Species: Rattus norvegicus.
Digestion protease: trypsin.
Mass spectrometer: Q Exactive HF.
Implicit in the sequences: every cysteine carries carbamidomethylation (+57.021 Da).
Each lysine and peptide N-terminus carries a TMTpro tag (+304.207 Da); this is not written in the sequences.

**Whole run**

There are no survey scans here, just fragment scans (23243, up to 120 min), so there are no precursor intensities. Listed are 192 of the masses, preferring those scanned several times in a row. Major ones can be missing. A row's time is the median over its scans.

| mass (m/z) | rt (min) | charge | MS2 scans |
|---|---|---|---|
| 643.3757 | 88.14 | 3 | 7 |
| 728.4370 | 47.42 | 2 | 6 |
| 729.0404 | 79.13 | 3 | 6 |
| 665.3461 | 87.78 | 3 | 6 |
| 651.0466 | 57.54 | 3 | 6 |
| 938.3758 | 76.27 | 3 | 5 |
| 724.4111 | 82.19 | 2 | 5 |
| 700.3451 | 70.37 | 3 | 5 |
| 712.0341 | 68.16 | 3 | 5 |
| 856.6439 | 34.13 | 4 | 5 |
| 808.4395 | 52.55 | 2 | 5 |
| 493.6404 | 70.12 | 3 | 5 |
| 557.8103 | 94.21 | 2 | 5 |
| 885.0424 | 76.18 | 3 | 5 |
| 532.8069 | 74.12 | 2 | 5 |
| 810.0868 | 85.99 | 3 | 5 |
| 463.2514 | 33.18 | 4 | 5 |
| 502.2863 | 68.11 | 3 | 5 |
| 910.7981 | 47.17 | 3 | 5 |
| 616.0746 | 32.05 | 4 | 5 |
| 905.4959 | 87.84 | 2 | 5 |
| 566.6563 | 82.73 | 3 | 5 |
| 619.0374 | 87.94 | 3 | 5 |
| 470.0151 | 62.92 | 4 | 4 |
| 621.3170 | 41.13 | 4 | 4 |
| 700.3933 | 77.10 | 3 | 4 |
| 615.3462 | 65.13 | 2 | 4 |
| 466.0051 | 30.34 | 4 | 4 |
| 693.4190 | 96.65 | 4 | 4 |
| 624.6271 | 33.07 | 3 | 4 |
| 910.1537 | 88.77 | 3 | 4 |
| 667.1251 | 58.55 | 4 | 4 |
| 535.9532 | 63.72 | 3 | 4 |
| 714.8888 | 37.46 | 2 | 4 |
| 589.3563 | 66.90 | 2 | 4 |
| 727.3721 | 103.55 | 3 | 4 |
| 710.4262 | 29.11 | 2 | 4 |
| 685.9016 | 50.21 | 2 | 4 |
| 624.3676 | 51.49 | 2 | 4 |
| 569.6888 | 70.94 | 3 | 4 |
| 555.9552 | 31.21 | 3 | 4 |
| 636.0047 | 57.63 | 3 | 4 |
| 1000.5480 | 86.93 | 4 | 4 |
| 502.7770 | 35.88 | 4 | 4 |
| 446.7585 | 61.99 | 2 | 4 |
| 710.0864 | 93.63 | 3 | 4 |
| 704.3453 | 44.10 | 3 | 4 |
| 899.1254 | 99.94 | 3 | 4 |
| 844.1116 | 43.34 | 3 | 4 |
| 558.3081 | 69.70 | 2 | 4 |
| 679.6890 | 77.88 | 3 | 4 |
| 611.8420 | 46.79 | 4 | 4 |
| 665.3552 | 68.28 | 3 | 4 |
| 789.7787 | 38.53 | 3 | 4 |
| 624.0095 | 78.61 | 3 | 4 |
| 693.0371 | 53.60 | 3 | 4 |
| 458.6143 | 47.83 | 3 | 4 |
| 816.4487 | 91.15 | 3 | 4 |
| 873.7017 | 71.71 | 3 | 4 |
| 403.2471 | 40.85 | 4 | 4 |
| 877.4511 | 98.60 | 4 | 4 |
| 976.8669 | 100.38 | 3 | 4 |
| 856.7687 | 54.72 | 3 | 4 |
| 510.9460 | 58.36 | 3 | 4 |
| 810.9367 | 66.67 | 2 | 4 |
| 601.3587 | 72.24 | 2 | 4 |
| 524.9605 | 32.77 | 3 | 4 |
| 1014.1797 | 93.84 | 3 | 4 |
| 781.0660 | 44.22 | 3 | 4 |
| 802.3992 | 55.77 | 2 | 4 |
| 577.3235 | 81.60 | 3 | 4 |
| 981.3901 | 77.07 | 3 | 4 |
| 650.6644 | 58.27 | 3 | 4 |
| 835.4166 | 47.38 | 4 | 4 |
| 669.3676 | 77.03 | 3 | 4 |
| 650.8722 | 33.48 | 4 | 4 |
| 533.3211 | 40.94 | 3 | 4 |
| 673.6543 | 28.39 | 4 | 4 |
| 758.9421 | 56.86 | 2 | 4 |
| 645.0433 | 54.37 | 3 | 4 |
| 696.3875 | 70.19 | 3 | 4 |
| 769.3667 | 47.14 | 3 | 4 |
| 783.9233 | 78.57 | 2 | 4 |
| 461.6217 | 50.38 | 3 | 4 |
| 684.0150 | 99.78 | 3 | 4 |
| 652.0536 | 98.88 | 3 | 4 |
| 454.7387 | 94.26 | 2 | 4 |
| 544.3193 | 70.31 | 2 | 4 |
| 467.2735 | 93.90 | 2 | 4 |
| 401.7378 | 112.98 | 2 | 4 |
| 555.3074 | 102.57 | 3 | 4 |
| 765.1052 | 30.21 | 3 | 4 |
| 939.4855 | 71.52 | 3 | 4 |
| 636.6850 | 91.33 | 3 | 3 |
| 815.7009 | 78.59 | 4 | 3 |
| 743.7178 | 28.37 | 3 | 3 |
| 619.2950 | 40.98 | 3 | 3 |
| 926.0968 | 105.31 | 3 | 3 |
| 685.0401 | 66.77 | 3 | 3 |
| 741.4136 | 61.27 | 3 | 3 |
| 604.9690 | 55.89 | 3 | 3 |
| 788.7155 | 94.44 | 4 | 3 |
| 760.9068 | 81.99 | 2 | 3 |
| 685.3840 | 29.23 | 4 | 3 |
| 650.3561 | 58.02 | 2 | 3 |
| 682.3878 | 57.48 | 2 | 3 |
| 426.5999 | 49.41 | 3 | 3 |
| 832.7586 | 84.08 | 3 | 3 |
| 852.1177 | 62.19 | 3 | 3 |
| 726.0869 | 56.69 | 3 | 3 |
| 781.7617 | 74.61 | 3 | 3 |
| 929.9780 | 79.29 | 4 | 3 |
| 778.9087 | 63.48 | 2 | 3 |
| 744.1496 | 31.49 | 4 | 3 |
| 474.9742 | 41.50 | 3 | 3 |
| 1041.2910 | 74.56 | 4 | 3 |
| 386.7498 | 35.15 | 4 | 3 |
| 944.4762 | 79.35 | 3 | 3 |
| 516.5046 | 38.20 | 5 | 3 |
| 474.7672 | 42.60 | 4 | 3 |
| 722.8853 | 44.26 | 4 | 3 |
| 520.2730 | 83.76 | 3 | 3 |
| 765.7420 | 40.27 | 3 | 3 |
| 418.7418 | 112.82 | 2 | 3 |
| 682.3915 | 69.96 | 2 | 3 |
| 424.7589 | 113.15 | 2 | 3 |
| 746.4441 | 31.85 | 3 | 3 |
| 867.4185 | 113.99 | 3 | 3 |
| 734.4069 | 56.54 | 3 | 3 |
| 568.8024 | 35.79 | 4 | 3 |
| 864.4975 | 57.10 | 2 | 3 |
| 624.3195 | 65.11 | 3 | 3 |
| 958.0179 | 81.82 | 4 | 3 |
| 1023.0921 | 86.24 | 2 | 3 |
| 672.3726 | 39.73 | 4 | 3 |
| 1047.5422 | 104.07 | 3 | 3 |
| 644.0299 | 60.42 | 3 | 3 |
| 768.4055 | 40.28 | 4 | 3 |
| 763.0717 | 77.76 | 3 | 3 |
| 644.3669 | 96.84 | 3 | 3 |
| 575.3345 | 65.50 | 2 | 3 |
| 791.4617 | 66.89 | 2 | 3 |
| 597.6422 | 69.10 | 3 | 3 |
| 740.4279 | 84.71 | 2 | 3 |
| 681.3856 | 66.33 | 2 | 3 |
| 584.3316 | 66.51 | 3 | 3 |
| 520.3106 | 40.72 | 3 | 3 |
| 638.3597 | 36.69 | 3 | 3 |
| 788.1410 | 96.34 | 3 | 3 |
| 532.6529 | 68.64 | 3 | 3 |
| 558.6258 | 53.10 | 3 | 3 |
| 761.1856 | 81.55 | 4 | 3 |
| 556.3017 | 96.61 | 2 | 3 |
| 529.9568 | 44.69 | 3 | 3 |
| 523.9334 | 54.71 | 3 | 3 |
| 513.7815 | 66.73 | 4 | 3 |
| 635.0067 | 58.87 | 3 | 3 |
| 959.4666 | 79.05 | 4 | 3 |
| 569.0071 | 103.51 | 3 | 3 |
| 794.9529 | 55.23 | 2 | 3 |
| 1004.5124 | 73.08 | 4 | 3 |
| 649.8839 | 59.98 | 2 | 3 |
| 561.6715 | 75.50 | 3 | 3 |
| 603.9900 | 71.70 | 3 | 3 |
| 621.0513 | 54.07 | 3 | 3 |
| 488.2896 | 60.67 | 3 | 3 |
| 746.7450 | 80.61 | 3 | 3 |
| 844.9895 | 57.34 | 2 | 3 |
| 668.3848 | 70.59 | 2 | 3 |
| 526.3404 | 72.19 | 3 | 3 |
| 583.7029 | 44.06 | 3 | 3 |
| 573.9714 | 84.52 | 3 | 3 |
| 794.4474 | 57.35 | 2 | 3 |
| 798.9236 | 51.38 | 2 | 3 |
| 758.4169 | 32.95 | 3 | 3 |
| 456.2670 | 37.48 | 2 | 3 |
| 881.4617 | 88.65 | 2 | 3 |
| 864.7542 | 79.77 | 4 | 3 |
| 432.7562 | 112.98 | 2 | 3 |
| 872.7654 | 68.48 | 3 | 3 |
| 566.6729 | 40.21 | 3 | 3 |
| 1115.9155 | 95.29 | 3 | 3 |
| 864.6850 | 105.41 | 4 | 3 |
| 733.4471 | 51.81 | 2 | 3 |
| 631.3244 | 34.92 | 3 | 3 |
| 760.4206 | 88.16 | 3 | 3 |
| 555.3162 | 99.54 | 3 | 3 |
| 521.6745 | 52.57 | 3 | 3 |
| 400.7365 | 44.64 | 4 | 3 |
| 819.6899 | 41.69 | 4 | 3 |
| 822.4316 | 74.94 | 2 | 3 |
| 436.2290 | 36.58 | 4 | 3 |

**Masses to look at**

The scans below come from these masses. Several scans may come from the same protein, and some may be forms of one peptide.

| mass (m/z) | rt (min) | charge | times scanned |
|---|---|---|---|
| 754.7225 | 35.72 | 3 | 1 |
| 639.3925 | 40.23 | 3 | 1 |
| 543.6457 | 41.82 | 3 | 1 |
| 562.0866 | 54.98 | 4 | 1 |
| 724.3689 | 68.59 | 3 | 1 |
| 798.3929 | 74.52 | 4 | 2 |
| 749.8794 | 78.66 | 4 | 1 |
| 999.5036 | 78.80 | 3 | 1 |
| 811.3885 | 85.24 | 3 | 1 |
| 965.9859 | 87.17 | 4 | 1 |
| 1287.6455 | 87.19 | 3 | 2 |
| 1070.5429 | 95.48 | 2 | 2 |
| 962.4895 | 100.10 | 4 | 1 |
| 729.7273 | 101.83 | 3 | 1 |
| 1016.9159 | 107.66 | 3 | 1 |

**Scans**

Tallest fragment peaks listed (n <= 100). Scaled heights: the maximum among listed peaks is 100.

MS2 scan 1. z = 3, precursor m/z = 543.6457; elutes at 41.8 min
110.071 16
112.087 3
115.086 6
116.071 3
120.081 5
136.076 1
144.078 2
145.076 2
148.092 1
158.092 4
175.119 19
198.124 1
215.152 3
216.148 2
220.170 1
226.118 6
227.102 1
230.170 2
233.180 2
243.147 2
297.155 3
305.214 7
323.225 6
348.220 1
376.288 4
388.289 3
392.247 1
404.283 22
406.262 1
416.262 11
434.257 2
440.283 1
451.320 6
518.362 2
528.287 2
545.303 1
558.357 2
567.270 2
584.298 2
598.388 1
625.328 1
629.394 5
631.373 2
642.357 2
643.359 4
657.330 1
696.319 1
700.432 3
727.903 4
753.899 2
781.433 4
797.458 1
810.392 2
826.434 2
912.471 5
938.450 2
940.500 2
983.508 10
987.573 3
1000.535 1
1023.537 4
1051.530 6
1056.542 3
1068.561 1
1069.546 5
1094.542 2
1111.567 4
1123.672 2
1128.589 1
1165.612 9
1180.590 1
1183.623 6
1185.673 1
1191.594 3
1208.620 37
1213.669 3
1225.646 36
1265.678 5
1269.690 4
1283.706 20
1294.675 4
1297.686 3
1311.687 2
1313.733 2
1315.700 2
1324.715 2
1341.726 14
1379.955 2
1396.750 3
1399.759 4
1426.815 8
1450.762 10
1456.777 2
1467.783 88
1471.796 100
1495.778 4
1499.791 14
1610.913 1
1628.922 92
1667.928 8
Possible identities:
1. VPQAMRPEAGLR (0.99)
What each peak is: 112.087 = immonium R-17, 158.092 = y1-17, 175.119 = y1, 297.155 = PQA internal, 305.214 = whole tag, 376.288 = a1, 404.283 = b1, 416.262 = y4, 545.303 = y5, 584.298 = PQAMR internal, 625.328 = y6-17, 629.394 = b3, 642.357 = y6, 700.432 = b4, 727.903 = b11^2, 781.433 = y7-17, 912.471 = y8-17, 983.508 = y9-17, 987.573 = b6, 1000.535 = y9, 1111.567 = y10-17, 1128.589 = y10, 1185.673 = a8, 1208.620 = y11-17, 1213.669 = b8, 1225.646 = y11, 1313.733 = a10, 1341.726 = b10, 1628.922 = precursor

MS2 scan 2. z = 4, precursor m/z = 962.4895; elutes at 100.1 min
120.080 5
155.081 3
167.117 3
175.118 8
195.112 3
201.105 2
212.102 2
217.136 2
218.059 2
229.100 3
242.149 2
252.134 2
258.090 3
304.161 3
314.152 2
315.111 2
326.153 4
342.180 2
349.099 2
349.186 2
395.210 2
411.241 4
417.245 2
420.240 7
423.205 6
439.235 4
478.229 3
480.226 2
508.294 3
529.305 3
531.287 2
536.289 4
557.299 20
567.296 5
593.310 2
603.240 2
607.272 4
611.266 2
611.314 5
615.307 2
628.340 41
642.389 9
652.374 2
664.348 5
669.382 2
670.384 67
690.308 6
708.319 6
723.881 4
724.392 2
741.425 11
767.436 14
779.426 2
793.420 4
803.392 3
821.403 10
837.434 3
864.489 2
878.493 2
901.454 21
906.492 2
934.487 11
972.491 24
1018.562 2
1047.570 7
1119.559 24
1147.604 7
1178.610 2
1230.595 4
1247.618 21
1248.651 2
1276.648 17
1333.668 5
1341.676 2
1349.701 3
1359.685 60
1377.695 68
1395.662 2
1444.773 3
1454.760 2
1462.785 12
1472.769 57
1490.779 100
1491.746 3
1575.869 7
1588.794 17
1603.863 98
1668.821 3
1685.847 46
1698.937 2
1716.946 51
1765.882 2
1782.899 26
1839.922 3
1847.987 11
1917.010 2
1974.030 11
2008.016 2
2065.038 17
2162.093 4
Possible identities:
1. DHLPPPGEETLILMCGPPPMIQFACLPNLER (0.99)
What each peak is: 120.080 = immonium F, 155.081 = PG internal, 167.117 = PP-28 internal, 175.118 = y1, 195.112 = PP internal, 201.105 = PM-28 internal, 212.102 = PN internal, 218.059 = CG internal, 229.100 = PM internal, 242.149 = IQ internal, 252.134 = PPG internal, 304.161 = y2, 315.111 = CGP internal, 326.153 = PPM internal, 349.099 = MCG internal, 349.186 = PPPG internal, 417.245 = y3, 420.240 = b1, 423.205 = PPPM internal, 439.235 = PPMI internal, 478.229 = PPPGE internal, 529.305 = a2, 531.287 = y4, 536.289 = PPPMI internal, 557.299 = b2, 567.296 = PPMIQ internal, 607.272 = PPPGEE internal, 611.266 = PPGEET internal, 611.314 = y5-17, 615.307 = y10-18^2, 628.340 = y5, 642.389 = a3, 652.374 = b3-18, 664.348 = PPPMIQ internal, 670.384 = b3, 724.392 = y6-17, 741.425 = y6, 767.436 = b4, 864.489 = b5, 901.454 = y7, 972.491 = y8, 1018.562 = b7, 1119.559 = y9, 1147.604 = b8, 1178.610 = b19^2, 1230.595 = y10-17, 1247.618 = y10, 1248.651 = a9, 1276.648 = b9, 1341.676 = y23-18^2, 1349.701 = a10, 1359.685 = b10-18, 1377.695 = b10, 1462.785 = a11, 1472.769 = b11-18, 1490.779 = b11, 1491.746 = y12, 1575.869 = a12, 1588.794 = y13, 1603.863 = b12, 1668.821 = y14-17, 1685.847 = y14, 1698.937 = b13-18, 1716.946 = b13, 1765.882 = y15-17, 1782.899 = y15, 1839.922 = y16, 1847.987 = b14, 2008.016 = b15, 2065.038 = b16, 2162.093 = b17

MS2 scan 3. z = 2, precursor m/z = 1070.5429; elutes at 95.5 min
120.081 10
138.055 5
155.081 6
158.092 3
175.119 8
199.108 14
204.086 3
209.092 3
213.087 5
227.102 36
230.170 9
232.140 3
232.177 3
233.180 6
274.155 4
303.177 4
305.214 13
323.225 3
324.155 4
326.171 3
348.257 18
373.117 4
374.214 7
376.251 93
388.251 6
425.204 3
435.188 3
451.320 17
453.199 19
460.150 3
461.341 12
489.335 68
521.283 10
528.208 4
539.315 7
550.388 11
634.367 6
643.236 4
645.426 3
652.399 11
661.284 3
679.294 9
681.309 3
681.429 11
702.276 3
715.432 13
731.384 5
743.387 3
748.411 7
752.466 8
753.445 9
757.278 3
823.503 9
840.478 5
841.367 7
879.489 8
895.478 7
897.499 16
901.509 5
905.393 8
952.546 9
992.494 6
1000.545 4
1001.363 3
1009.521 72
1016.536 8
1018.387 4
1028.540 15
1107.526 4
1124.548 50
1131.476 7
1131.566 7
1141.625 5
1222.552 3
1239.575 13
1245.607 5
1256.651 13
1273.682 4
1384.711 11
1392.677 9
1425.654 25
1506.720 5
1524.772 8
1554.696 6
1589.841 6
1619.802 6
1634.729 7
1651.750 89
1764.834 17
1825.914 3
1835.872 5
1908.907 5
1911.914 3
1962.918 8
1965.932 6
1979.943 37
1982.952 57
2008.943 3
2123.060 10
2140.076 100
Possible identities:
1. ALPEWDDNFNIFAAGR (0.99)
What each peak is: 120.081 = immonium F, 158.092 = y1-17, 175.119 = y1, 199.108 = PE-28 internal, 209.092 = PE-18 internal, 227.102 = PE internal, 232.140 = y2, 303.177 = y3, 305.214 = whole tag, 348.257 = a1, 374.214 = y4, 376.251 = b1, 461.341 = a2, 489.335 = b2, 521.283 = y5, 528.208 = PEWD internal, 634.367 = y6, 643.236 = PEWDD internal, 715.432 = b4, 731.384 = y7-17, 748.411 = y7, 757.278 = PEWDDN internal, 895.478 = y8, 901.509 = b5, 992.494 = y9-17, 1009.521 = y9, 1016.536 = b6, 1107.526 = y10-17, 1124.548 = y10, 1131.566 = b7, 1222.552 = y11-17, 1239.575 = y11, 1245.607 = b8, 1392.677 = b9, 1425.654 = y12, 1506.720 = b10, 1554.696 = y13, 1619.802 = b11, 1634.729 = y14-17, 1651.750 = y14, 1764.834 = y15, 2140.076 = precursor

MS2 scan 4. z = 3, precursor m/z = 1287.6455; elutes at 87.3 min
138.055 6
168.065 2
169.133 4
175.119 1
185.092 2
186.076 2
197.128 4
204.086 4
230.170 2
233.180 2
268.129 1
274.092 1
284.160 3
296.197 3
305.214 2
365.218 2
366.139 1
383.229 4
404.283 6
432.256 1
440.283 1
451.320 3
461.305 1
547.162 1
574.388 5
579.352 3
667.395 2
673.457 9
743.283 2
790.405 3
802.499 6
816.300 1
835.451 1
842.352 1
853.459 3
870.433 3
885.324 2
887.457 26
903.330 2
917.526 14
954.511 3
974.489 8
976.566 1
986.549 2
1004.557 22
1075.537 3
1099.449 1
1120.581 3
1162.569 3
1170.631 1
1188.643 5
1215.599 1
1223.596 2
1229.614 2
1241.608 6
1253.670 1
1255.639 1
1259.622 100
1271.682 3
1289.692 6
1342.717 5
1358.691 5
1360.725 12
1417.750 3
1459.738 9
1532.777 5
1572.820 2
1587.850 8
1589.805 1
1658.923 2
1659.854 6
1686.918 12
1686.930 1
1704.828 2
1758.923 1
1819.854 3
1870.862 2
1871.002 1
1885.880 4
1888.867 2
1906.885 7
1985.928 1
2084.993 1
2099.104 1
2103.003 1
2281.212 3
Possible identities:
1. VGLVEDSPSTAGDGDDSPVVSLTVPSTSPPSSSGLSR (0.99)
What each peak is: 169.133 = PV-28 internal, 175.119 = y1, 185.092 = SP internal, 197.128 = PV internal, 284.160 = SPV internal, 296.197 = PVV internal, 305.214 = whole tag, 383.229 = SPVV internal, 404.283 = b1, 432.256 = y4, 461.305 = b2, 574.388 = b3, 673.457 = b4, 790.405 = y8, 802.499 = b5, 870.433 = y9-17, 887.457 = y9, 917.526 = b6, 974.489 = y10, 976.566 = a7, 986.549 = b7-18, 1004.557 = b7, 1075.537 = y11, 1162.569 = y12, 1170.631 = b9-18, 1188.643 = b9, 1241.608 = y13-18, 1259.622 = y13, 1271.682 = b10-18, 1289.692 = b10, 1342.717 = b11-18, 1358.691 = y14, 1360.725 = b11, 1417.750 = b12, 1459.738 = y15, 1532.777 = b13, 1572.820 = y16, 1589.805 = b14, 1659.854 = y17, 1704.828 = b15, 1758.923 = y18, 1819.854 = b16, 1888.867 = b17-18, 1906.885 = b17, 1985.928 = b18-18, 2084.993 = b19-18, 2103.003 = b19

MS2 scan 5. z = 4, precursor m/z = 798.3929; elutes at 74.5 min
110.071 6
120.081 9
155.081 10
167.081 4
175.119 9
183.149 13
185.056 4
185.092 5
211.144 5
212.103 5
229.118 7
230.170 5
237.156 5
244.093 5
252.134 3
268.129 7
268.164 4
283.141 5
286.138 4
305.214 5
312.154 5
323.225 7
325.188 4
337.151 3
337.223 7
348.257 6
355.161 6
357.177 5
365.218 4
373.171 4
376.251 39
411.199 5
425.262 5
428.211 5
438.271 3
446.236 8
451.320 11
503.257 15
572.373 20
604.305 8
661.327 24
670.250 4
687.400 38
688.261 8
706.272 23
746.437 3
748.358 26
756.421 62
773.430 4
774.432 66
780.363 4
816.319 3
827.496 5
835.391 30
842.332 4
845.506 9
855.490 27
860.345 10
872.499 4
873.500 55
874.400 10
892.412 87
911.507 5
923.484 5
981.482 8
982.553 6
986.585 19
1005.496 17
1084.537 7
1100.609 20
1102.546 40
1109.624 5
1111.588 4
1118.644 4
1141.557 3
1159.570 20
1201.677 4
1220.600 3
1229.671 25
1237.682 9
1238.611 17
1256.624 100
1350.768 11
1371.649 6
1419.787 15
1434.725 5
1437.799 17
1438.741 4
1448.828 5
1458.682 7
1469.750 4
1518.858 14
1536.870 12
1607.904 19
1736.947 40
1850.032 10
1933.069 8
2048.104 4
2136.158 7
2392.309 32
Possible identities:
1. APVDSVLDQPSTSMSDPGPLGSSGTGPSSR (0.99)
What each peak is: 155.081 = PG internal, 167.081 = PS-18 internal, 175.119 = y1, 183.149 = PL-28 internal, 185.092 = PS internal, 211.144 = PL internal, 229.118 = LD internal, 244.093 = DQ internal, 252.134 = y5^2, 268.129 = PST-18 internal, 268.164 = GPL internal, 286.138 = PST internal, 305.214 = whole tag, 312.154 = PVD internal, 325.188 = GPLG internal, 348.257 = a1, 357.177 = LDQ internal, 365.218 = PGPL internal, 373.171 = PSTS internal, 376.251 = b1, 446.236 = y4, 503.257 = y5, 572.373 = b3, 604.305 = y6, 661.327 = y7, 687.400 = b4, 746.437 = a5, 748.358 = y8, 756.421 = b5-18, 774.432 = b5, 835.391 = y9, 845.506 = a6, 855.490 = b6-18, 873.500 = b6, 874.400 = y10-18, 892.412 = y10, 986.585 = b7, 1005.496 = y11, 1084.537 = y12-18, 1102.546 = y12, 1141.557 = y13-18, 1159.570 = y13, 1201.677 = a9, 1229.671 = b9, 1238.611 = y14-18, 1256.624 = y14, 1371.649 = y15, 1458.682 = y16

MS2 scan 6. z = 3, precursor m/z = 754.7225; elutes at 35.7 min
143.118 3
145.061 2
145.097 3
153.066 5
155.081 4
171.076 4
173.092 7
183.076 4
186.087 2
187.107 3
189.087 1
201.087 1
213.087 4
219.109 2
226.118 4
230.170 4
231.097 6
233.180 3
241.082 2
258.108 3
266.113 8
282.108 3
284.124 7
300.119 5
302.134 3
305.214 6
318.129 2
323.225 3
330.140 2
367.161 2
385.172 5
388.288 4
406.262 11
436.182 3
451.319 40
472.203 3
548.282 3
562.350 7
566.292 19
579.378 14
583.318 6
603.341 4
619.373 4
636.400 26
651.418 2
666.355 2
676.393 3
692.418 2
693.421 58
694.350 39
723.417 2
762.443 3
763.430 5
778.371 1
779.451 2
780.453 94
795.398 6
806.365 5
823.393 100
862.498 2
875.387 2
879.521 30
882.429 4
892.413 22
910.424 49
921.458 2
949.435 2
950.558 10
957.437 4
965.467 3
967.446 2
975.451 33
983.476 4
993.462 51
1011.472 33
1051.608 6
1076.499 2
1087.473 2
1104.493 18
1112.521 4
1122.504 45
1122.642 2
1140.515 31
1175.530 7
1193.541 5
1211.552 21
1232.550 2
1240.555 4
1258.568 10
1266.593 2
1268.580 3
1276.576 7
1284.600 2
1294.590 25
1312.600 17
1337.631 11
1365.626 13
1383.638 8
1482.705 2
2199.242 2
Possible identities:
1. TCQESTEATAVSGGQK (0.99)
What each peak is: 145.061 = SG internal, 145.097 = AT-28 internal, 155.081 = AT-18 internal, 171.076 = ST-18 internal, 173.092 = AT internal, 183.076 = EA-18 internal, 186.087 = GQ internal, 187.107 = VS internal, 189.087 = ST internal, 201.087 = EA internal, 213.087 = TE-18 internal, 231.097 = TE internal, 258.108 = QE internal, 284.124 = TEA-18 internal, 300.119 = EST-18 internal, 302.134 = TEA internal, 305.214 = whole tag, 318.129 = EST internal, 330.140 = SGGQ internal, 406.262 = b1, 451.319 = y1, 548.282 = b2-18, 562.350 = y2-17, 566.292 = b2, 579.378 = y2, 619.373 = y3-17, 636.400 = y3, 666.355 = a3, 676.393 = y4-17, 693.421 = y4, 694.350 = b3, 762.443 = y5-18, 763.430 = y5-17, 780.453 = y5, 795.398 = a4, 806.365 = b4-17, 823.393 = b4, 862.498 = y6-17, 879.521 = y6, 882.429 = a5, 892.413 = b5-18, 910.424 = b5, 950.558 = y7, 983.476 = a6, 993.462 = b6-18, 1011.472 = b6, 1051.608 = y8, 1112.521 = a7, 1122.504 = b7-18, 1122.642 = y9, 1140.515 = b7, 1193.541 = b8-18, 1211.552 = b8, 1284.600 = a9, 1294.590 = b9-18, 1312.600 = b9, 1365.626 = b10-18, 1383.638 = b10, 1482.705 = b11

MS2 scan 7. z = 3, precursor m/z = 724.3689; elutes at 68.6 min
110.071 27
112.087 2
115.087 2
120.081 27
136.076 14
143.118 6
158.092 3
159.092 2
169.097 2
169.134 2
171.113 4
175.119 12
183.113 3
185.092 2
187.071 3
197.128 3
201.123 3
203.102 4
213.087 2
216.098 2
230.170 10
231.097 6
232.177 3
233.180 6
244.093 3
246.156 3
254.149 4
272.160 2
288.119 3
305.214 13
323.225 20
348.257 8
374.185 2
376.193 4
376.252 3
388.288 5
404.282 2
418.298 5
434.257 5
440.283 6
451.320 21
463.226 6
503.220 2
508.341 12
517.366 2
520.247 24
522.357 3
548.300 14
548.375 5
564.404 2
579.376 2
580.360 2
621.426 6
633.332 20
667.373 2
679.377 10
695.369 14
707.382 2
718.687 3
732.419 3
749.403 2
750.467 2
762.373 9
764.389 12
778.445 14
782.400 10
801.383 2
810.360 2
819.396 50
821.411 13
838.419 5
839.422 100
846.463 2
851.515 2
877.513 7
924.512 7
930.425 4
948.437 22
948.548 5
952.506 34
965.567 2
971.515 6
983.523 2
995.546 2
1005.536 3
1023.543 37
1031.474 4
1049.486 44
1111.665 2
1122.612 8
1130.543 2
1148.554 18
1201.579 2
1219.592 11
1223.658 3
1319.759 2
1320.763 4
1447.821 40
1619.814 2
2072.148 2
Possible identities:
1. ENFSGLAVTEGELGSGGSR (0.99)
What each peak is: 112.087 = immonium R-17, 120.081 = immonium F, 143.118 = GL-28 internal, 158.092 = y1-17, 171.113 = GL internal, 175.119 = y1, 183.113 = VT-18 internal, 187.071 = EG internal, 201.123 = VT internal, 203.102 = TE-28 internal, 213.087 = TE-18 internal, 231.097 = TE internal, 254.149 = AVT-18 internal, 272.160 = AVT internal, 288.119 = TEG internal, 305.214 = whole tag, 376.193 = y4, 434.257 = b1, 463.226 = y5, 503.220 = y6-17, 520.247 = y6, 548.300 = b2, 633.332 = y7, 667.373 = a3, 695.369 = b3, 718.687 = precursor-17^3, 762.373 = y8, 764.389 = b4-18, 782.400 = b4, 801.383 = y9-18, 819.396 = y9, 821.411 = b5-18, 839.422 = b5, 924.512 = a6, 930.425 = y10-18, 948.437 = y10, 952.506 = b6, 995.546 = a7, 1005.536 = b7-18, 1023.543 = b7, 1031.474 = y11-18, 1049.486 = y11, 1122.612 = b8, 1130.543 = y12-18, 1148.554 = y12, 1201.579 = y13-18, 1219.592 = y13, 1223.658 = b9

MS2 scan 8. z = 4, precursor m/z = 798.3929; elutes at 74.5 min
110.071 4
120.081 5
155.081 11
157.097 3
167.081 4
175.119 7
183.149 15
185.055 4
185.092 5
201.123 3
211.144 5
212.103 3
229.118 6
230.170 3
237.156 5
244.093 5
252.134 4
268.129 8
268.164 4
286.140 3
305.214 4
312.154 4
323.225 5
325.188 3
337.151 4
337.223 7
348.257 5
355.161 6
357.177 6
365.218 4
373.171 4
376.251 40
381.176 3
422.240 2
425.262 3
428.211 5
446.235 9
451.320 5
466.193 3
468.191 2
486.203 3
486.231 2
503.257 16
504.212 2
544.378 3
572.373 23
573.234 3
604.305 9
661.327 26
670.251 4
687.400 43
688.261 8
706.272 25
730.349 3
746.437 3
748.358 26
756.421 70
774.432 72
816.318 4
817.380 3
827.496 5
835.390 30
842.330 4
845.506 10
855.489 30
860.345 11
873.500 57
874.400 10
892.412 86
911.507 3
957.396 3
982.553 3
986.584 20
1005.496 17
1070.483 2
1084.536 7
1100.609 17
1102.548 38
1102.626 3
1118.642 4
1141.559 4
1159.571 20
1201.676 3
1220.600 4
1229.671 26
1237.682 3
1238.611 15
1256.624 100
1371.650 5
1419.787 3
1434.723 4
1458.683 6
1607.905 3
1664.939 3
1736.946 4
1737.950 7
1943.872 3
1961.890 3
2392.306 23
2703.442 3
Same precursor as scan 5 and at about the same time. Shared peaks include that scan's y9, y10, y11, y12, y13, y14, y15 and y16.
Possible identities:
1. APVDSVLDQPSTSMSDPGPLGSSGTGPSSR (0.99)
What each peak is: 155.081 = PG internal, 157.097 = PS-28 internal, 167.081 = PS-18 internal, 175.119 = y1, 183.149 = PL-28 internal, 185.092 = PS internal, 201.123 = LD-28 internal, 211.144 = PL internal, 229.118 = LD internal, 244.093 = DQ internal, 252.134 = y5^2, 268.129 = PST-18 internal, 268.164 = GPL internal, 286.140 = PST internal, 305.214 = whole tag, 312.154 = PVD internal, 325.188 = GPLG internal, 348.257 = a1, 357.177 = LDQ internal, 365.218 = PGPL internal, 373.171 = PSTS internal, 376.251 = b1, 422.240 = PGPLG internal, 446.235 = y4, 486.231 = y5-17, 503.257 = y5, 504.212 = PSTSM internal, 544.378 = a3, 572.373 = b3, 604.305 = y6, 661.327 = y7, 687.400 = b4, 730.349 = y8-18, 746.437 = a5, 748.358 = y8, 756.421 = b5-18, 774.432 = b5, 817.380 = y9-18, 835.390 = y9, 845.506 = a6, 855.489 = b6-18, 873.500 = b6, 874.400 = y10-18, 892.412 = y10, 986.584 = b7, 1005.496 = y11, 1084.536 = y12-18, 1102.548 = y12, 1141.559 = y13-18, 1159.571 = y13, 1201.676 = a9, 1229.671 = b9, 1238.611 = y14-18, 1256.624 = y14, 1371.650 = y15, 1458.683 = y16, 1943.872 = y21-18, 1961.890 = y21

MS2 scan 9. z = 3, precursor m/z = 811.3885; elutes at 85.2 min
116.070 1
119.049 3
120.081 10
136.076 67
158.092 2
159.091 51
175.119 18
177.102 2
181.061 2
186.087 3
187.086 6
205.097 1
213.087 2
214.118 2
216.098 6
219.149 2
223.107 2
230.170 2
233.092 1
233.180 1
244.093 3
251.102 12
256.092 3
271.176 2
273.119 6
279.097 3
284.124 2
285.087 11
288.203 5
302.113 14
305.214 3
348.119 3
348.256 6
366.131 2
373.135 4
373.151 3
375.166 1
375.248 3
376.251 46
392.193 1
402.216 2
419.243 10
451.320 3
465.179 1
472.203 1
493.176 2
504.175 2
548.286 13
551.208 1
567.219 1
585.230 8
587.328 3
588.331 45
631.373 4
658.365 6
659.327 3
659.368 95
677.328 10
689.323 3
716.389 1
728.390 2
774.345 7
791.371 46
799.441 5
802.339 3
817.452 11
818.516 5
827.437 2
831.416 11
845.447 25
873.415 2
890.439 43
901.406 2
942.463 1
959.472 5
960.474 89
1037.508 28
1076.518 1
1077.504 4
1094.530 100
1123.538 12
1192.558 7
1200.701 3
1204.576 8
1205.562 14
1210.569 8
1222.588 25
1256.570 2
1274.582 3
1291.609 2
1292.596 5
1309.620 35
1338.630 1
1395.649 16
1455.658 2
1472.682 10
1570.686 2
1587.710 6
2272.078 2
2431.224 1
Possible identities:
1. APDAWDYSQGFVNEEMIR (0.99)
What each peak is: 120.081 = immonium F, 136.076 = immonium Y, 158.092 = y1-17, 159.091 = immonium W, 175.119 = y1, 177.102 = GF-28 internal, 186.087 = QG internal, 205.097 = GF internal, 213.087 = PD internal, 214.118 = VN internal, 216.098 = SQ internal, 223.107 = YS-28 internal, 233.092 = YS-18 internal, 244.093 = NE internal, 251.102 = YS internal, 271.176 = y2-17, 273.119 = SQG internal, 279.097 = DY internal, 284.124 = PDA internal, 288.203 = y2, 302.113 = WD internal, 305.214 = whole tag, 348.119 = DYS-18 internal, 348.256 = a1, 366.131 = DYS internal, 373.135 = NEE internal, 373.151 = DAW internal, 376.251 = b1, 402.216 = y3-17, 419.243 = y3, 465.179 = WDY internal, 472.203 = VNEE internal, 504.175 = NEEM internal, 548.286 = y4, 585.230 = PDAWD internal, 588.331 = b3, 631.373 = a4, 659.368 = b4, 677.328 = y5, 774.345 = y6-17, 791.371 = y6, 817.452 = a5, 827.437 = b5-18, 845.447 = b5, 873.415 = y7-17, 890.439 = y7, 942.463 = b6-18, 960.474 = b6, 1037.508 = y8, 1076.518 = y9-18, 1077.504 = y9-17, 1094.530 = y9, 1123.538 = b7, 1192.558 = b8-18, 1204.576 = y10-18, 1205.562 = y10-17, 1210.569 = b8, 1222.588 = y10, 1291.609 = y11-18, 1292.596 = y11-17, 1309.620 = y11, 1338.630 = b9, 1395.649 = b10, 1455.658 = y12-17, 1472.682 = y12, 1570.686 = y13-17, 1587.710 = y13

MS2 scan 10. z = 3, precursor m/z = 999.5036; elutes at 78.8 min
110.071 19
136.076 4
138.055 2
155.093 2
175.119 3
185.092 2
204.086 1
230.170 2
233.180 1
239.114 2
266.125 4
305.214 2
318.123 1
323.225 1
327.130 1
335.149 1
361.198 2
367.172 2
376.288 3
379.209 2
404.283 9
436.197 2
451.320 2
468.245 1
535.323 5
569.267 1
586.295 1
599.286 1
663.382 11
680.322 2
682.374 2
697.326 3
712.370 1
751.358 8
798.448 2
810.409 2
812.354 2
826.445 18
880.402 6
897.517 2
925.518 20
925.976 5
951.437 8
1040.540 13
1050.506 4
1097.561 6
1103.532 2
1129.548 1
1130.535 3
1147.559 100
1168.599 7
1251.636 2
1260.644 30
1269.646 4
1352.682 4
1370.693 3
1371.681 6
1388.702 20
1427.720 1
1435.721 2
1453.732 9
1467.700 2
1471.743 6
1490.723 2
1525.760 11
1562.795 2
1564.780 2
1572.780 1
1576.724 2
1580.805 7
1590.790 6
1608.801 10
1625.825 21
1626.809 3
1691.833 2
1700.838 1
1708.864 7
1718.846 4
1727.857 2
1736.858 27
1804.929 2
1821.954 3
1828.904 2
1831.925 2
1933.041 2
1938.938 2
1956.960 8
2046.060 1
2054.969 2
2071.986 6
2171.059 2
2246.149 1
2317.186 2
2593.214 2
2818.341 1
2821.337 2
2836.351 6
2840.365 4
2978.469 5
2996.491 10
Possible identities:
1. VMQYVN(+0.98)GATTTHQLPVAEAMLTCR (0.99)
What each peak is: 110.071 = immonium H, 136.076 = immonium Y, 175.119 = y1, 239.114 = TH internal, 266.125 = HQ internal, 305.214 = whole tag, 318.123 = y2-17, 335.149 = y2, 367.172 = THQ internal, 376.288 = a1, 379.209 = HQL internal, 404.283 = b1, 436.197 = y3, 468.245 = PVAEA internal, 535.323 = b2, 599.286 = PVAEAM internal, 663.382 = b3, 680.322 = y5, 751.358 = y6, 798.448 = a4, 826.445 = b4, 880.402 = y7, 897.517 = a5, 925.518 = b5, 951.437 = y8, 1040.540 = b6, 1050.506 = y9, 1097.561 = b7, 1129.548 = y10-18, 1130.535 = y10-17, 1147.559 = y10, 1168.599 = b8, 1251.636 = b9-18, 1260.644 = y11, 1269.646 = b9, 1352.682 = b10-18, 1370.693 = b10, 1371.681 = y12-17, 1388.702 = y12, 1453.732 = b11-18, 1471.743 = b11, 1525.760 = y13, 1580.805 = a12, 1590.790 = b12-18, 1608.801 = b12, 1626.809 = y14, 1708.864 = a13, 1718.846 = b13-18, 1727.857 = y15, 1736.858 = b13, 1828.904 = y16, 1831.925 = b14-18, 1938.938 = y18-18, 1956.960 = y18, 2046.060 = b16, 2054.969 = y19-17, 2071.986 = y19, 2171.059 = y20, 2246.149 = b18, 2317.186 = b19, 2593.214 = y23, 2996.491 = precursor

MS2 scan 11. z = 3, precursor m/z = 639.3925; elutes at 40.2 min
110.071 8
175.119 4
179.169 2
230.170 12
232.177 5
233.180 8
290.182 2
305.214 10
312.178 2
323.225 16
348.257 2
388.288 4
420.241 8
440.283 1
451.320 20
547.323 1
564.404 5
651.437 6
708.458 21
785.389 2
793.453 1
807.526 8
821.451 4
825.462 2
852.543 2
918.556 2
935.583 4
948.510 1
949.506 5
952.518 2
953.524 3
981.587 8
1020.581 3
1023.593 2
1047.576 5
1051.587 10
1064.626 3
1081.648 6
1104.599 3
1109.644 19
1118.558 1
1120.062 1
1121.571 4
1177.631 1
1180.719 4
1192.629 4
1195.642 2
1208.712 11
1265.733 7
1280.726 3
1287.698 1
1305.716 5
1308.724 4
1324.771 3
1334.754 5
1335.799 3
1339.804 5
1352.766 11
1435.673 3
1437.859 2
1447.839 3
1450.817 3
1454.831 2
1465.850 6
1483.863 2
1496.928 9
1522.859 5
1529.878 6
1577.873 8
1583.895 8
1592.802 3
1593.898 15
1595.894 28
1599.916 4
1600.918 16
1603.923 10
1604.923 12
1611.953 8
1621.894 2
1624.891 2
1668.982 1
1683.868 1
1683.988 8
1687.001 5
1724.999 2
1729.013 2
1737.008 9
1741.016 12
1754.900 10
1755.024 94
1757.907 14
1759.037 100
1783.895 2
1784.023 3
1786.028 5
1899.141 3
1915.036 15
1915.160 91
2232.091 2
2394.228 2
Possible identities:
1. DKEQVGSIK (0.99)
What each peak is: 305.214 = whole tag, 420.241 = b1, 451.320 = y1, 564.404 = y2, 651.437 = y3, 708.458 = y4, 807.526 = y5, 852.543 = b2, 918.556 = y6-17, 935.583 = y6, 981.587 = b3, 1064.626 = y7, 1081.648 = a4, 1109.644 = b4, 1180.719 = a5, 1208.712 = b5, 1265.733 = b6, 1324.771 = a7, 1334.754 = b7-18, 1352.766 = b7, 1437.859 = a8, 1447.839 = b8-18, 1465.850 = b8, 1496.928 = y8

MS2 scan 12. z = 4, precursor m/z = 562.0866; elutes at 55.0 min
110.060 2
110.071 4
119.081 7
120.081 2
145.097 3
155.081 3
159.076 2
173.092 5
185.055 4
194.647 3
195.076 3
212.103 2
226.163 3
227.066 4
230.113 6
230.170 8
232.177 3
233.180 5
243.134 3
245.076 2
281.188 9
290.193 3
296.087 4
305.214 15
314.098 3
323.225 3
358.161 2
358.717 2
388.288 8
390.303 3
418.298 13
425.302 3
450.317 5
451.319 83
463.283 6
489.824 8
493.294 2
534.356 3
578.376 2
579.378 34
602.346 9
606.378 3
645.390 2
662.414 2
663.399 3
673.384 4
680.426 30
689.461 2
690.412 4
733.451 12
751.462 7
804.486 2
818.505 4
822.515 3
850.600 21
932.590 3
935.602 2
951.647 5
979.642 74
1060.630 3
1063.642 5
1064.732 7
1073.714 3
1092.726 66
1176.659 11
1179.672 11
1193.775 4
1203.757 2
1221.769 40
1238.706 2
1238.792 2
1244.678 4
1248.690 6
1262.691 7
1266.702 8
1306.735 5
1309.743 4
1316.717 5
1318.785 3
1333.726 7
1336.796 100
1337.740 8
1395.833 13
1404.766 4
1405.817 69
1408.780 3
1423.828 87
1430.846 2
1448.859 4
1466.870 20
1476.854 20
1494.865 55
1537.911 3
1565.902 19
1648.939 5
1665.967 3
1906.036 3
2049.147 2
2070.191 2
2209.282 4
Possible identities:
1. LKELEDSAATQK (0.99)
What each peak is: 145.097 = AT-28 internal, 155.081 = AT-18 internal, 159.076 = SA internal, 173.092 = AT internal, 212.103 = TQ-18 internal, 226.163 = y1^2, 227.066 = ED-18 internal, 230.113 = TQ internal, 243.134 = EL internal, 245.076 = ED internal, 290.193 = y2^2, 305.214 = whole tag, 358.161 = LED internal, 390.303 = a1, 418.298 = b1, 451.319 = y1, 579.378 = y2, 662.414 = y3-18, 663.399 = y3-17, 680.426 = y3, 733.451 = y4-18, 751.462 = y4, 804.486 = y5-18, 850.600 = b2, 951.647 = a3, 979.642 = b3, 1064.732 = a4, 1092.726 = b4, 1193.775 = a5, 1203.757 = b5-18, 1221.769 = b5, 1318.785 = b6-18, 1336.796 = b6, 1395.833 = a7, 1405.817 = b7-18, 1423.828 = b7, 1466.870 = a8, 1476.854 = b8-18, 1494.865 = b8, 1537.911 = a9, 1565.902 = b9, 1648.939 = b10-18

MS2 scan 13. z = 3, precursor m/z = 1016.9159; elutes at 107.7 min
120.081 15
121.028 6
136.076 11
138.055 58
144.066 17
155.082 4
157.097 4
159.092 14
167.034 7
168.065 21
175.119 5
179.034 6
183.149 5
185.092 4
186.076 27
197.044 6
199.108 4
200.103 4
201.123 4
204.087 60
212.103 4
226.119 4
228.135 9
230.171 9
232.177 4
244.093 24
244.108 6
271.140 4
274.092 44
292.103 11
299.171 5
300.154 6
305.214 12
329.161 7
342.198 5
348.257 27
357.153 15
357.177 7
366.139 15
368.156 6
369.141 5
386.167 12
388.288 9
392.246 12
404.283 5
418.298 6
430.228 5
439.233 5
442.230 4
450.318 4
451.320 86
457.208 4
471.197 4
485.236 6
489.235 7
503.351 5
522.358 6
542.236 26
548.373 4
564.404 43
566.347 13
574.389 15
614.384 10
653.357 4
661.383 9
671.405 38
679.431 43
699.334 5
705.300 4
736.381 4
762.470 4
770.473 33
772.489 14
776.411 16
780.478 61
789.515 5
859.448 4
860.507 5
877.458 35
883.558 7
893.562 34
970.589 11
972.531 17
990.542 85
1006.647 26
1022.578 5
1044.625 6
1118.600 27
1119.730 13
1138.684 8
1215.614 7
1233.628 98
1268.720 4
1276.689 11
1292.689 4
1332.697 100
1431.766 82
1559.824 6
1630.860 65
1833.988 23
Possible identities:
1. LNEDTIQDVVQAADLLLLTDLK (0.99)
What each peak is: 200.103 = QA internal, 228.135 = VQ internal, 244.093 = NE internal, 271.140 = QAA internal, 299.171 = VQA internal, 300.154 = ADL internal, 305.214 = whole tag, 357.177 = IQD internal, 386.167 = QAAD internal, 418.298 = b1, 442.230 = QDVV internal, 451.320 = y1, 564.404 = y2, 661.383 = b3, 679.431 = y3, 762.470 = y4-18, 776.411 = b4, 780.478 = y4, 859.448 = b5-18, 877.458 = b5, 893.562 = y5, 972.531 = b6-18, 990.542 = b6, 1006.647 = y6, 1118.600 = b7, 1119.730 = y7, 1215.614 = b8-18, 1233.628 = b8, 1332.697 = b9, 1431.766 = b10, 1559.824 = b11, 1630.860 = b12

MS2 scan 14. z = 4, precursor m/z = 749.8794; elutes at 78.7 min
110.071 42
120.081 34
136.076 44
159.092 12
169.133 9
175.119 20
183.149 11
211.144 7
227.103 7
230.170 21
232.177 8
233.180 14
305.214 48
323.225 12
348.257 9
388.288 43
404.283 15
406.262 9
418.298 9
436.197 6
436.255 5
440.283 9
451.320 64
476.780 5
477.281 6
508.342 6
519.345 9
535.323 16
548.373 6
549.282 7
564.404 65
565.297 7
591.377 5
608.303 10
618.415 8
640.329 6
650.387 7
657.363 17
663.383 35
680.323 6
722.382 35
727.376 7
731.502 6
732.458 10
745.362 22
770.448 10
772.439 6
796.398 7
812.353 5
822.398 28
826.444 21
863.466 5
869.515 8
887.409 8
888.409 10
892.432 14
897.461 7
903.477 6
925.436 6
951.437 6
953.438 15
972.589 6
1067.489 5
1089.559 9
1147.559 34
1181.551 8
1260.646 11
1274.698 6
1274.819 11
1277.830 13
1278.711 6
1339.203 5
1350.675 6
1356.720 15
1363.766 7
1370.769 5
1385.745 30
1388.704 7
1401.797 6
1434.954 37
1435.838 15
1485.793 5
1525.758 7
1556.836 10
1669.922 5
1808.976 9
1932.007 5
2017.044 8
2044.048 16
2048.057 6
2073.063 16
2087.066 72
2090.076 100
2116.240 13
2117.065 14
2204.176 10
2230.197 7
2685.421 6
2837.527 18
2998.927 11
Same neutral mass as scan 10, in a different charge state and at about the same time. Shared peaks include scan 10's y1, y3, y5, y8, y10, y11, y12 and y13.
Possible identities:
1. VMQYVN(+0.98)GATTTHQLPVAEAMLTCR (0.90)
What each peak is: 110.071 = immonium H, 136.076 = immonium Y, 175.119 = y1, 305.214 = whole tag, 404.283 = b1, 436.197 = y3, 535.323 = b2, 549.282 = y4, 663.383 = b3, 680.323 = y5, 796.398 = b12-17^2, 826.444 = b4, 951.437 = y8, 1147.559 = y10, 1260.646 = y11, 1388.704 = y12, 1525.758 = y13

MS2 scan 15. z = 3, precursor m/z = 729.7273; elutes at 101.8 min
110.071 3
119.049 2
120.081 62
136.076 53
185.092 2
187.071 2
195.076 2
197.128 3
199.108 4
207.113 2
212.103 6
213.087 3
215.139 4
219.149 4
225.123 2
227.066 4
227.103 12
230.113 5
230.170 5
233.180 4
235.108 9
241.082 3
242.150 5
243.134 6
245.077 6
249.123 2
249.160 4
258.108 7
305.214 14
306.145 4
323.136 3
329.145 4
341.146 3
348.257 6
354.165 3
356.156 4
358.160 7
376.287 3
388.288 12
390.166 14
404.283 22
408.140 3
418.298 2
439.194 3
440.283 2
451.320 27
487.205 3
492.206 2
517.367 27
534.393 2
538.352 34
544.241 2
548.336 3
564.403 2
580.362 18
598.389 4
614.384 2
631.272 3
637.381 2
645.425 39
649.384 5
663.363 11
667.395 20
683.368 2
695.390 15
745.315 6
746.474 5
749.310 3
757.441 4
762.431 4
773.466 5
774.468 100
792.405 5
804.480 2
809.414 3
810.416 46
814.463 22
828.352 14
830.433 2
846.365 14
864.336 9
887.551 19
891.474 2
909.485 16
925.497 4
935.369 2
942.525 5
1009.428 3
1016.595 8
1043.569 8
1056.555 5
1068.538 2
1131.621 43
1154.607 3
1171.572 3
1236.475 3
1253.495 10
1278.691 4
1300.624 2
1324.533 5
Possible identities:
1. VLQELEDFVDDKE (0.99)
What each peak is: 120.081 = immonium F, 215.139 = EL-28 internal, 225.123 = EL-18 internal, 227.066 = ED-18 internal, 230.113 = QE-28 internal, 242.150 = LQ internal, 243.134 = EL internal, 245.077 = ED internal, 258.108 = QE internal, 305.214 = whole tag, 358.160 = LED internal, 376.287 = a1, 404.283 = b1, 487.205 = ELED internal, 517.367 = b2, 548.336 = DK internal, 580.362 = y2, 645.425 = b3, 663.363 = DDK internal, 695.390 = y3, 746.474 = a4, 757.441 = b4-17, 762.431 = VDDK internal, 774.468 = b4, 792.405 = y4-18, 810.416 = y4, 887.551 = b5, 891.474 = y5-18, 909.485 = y5, 1016.595 = b6, 1056.555 = y6, 1131.621 = b7, 1171.572 = y7, 1278.691 = b8, 1300.624 = y8

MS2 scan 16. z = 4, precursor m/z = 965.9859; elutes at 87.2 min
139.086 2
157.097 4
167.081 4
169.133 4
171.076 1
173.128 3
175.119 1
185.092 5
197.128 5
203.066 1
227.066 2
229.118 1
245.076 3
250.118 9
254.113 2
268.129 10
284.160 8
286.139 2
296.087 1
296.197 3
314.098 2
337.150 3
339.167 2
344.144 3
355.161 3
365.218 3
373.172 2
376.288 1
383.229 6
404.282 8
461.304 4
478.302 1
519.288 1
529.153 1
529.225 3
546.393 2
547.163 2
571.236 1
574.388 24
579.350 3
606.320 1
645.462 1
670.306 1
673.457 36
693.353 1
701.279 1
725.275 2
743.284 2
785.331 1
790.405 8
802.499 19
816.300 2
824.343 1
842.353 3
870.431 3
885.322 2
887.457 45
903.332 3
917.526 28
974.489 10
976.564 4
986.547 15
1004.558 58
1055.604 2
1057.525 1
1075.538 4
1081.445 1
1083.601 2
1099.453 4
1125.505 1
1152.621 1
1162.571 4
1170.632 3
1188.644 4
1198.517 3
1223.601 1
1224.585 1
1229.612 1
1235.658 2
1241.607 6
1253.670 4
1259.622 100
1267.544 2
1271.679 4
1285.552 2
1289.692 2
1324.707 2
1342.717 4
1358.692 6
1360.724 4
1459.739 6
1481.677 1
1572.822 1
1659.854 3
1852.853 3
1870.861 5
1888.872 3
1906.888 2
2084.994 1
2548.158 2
Same neutral mass as scan 4, at another charge and at about the same time. The peaks in common include that scan's y10, y11, y12, y13, y14, y15, y16 and y17.
Possible identities:
1. VGLVEDSPSTAGDGDDSPVVSLTVPSTSPPSSSGLSR (0.99)
What each peak is: 157.097 = SP-28 internal, 167.081 = SP-18 internal, 169.133 = PV-28 internal, 175.119 = y1, 185.092 = SP internal, 197.128 = PV internal, 203.066 = DS internal, 227.066 = ED-18 internal, 229.118 = VE internal, 245.076 = ED internal, 268.129 = PST-18 internal, 284.160 = SPV internal, 286.139 = PST internal, 296.197 = PVV internal, 344.144 = VED internal, 373.172 = SPST internal, 376.288 = a1, 383.229 = SPVV internal, 404.282 = b1, 461.304 = b2, 519.288 = y5, 529.225 = PSTAGD internal, 546.393 = a3, 574.388 = b3, 606.320 = y6, 645.462 = a4, 673.457 = b4, 693.353 = y7, 790.405 = y8, 802.499 = b5, 870.431 = y9-17, 887.457 = y9, 917.526 = b6, 974.489 = y10, 976.564 = a7, 986.547 = b7-18, 1004.558 = b7, 1057.525 = y11-18, 1075.538 = y11, 1083.601 = b8-18, 1162.571 = y12, 1170.632 = b9-18, 1188.644 = b9, 1241.607 = y13-18, 1259.622 = y13, 1271.679 = b10-18, 1289.692 = b10, 1342.717 = b11-18, 1358.692 = y14, 1360.724 = b11, 1459.739 = y15, 1572.822 = y16, 1659.854 = y17, 1888.872 = b17-18, 1906.888 = b17, 2084.994 = b19-18

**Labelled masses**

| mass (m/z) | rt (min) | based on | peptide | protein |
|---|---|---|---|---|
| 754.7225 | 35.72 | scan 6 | TCQESTEATAVSGGQK | Heatr5b |
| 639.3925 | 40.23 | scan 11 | DKEQVGSIK | Ttbk2 |
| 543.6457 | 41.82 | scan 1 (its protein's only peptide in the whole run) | VPQAMRPEAGLR | Vwa1 (rests on one peptide) |
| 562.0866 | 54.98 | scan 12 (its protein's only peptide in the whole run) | LKELEDSAATQK | Abhd6 (rests on one peptide) |
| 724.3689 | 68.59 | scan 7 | ENFSGLAVTEGELGSGGSR | Ttbk2 |
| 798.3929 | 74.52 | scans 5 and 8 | APVDSVLDQPSTSMSDPGPLGSSGTGPSSR | Rab11fip5 |
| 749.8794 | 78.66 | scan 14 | VMQYVN(+0.98)GATTTHQLPVAEAMLTCR | Pacs1 |
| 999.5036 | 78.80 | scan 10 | VMQYVN(+0.98)GATTTHQLPVAEAMLTCR | Pacs1 |
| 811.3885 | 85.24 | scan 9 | APDAWDYSQGFVNEEMIR | Cyb5r3 |
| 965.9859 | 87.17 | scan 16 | VGLVEDSPSTAGDGDDSPVVSLTVPSTSPPSSSGLSR | Pacs1 |
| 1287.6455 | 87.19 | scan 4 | VGLVEDSPSTAGDGDDSPVVSLTVPSTSPPSSSGLSR | Pacs1 |
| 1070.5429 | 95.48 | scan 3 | ALPEWDDNFNIFAAGR | Rab11fip5 |
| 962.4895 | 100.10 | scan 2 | DHLPPPGEETLILMCGPPPMIQFACLPNLER | Cyb5r3 |
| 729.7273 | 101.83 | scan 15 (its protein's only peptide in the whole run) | VLQELEDFVDDKE | Lratd1 (rests on one peptide) |
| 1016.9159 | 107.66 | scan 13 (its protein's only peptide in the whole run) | LNEDTIQDVVQAADLLLLTDLK | Gan (rests on one peptide) |

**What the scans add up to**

- Scans 2 and 9: 2 peptides of NADH-cytochrome b5 reductase 3 (Cyb5r3, P20070). These scans cover residues 242-290 of its 301 residues.
- Scans 3, 5 and 8: 2 peptides of Rab11 family-interacting protein 5 (Rab11fip5, A0A0G2K1W1). These scans cover residues 635-650 and 706-735 of its 1317 residues.
- Scans 4, 10, 14 and 16: 2 peptides of Phosphofurin acidic cluster sorting protein 1 (Pacs1, O88588). These scans cover residues 708-731 and 752-788 of its 961 residues.
- Scans 7 and 11: 2 peptides of non-specific serine/threonine protein kinase (Ttbk2, A0A8I6AER0). These scans cover residues 300-308 and 778-796 of its 1311 residues.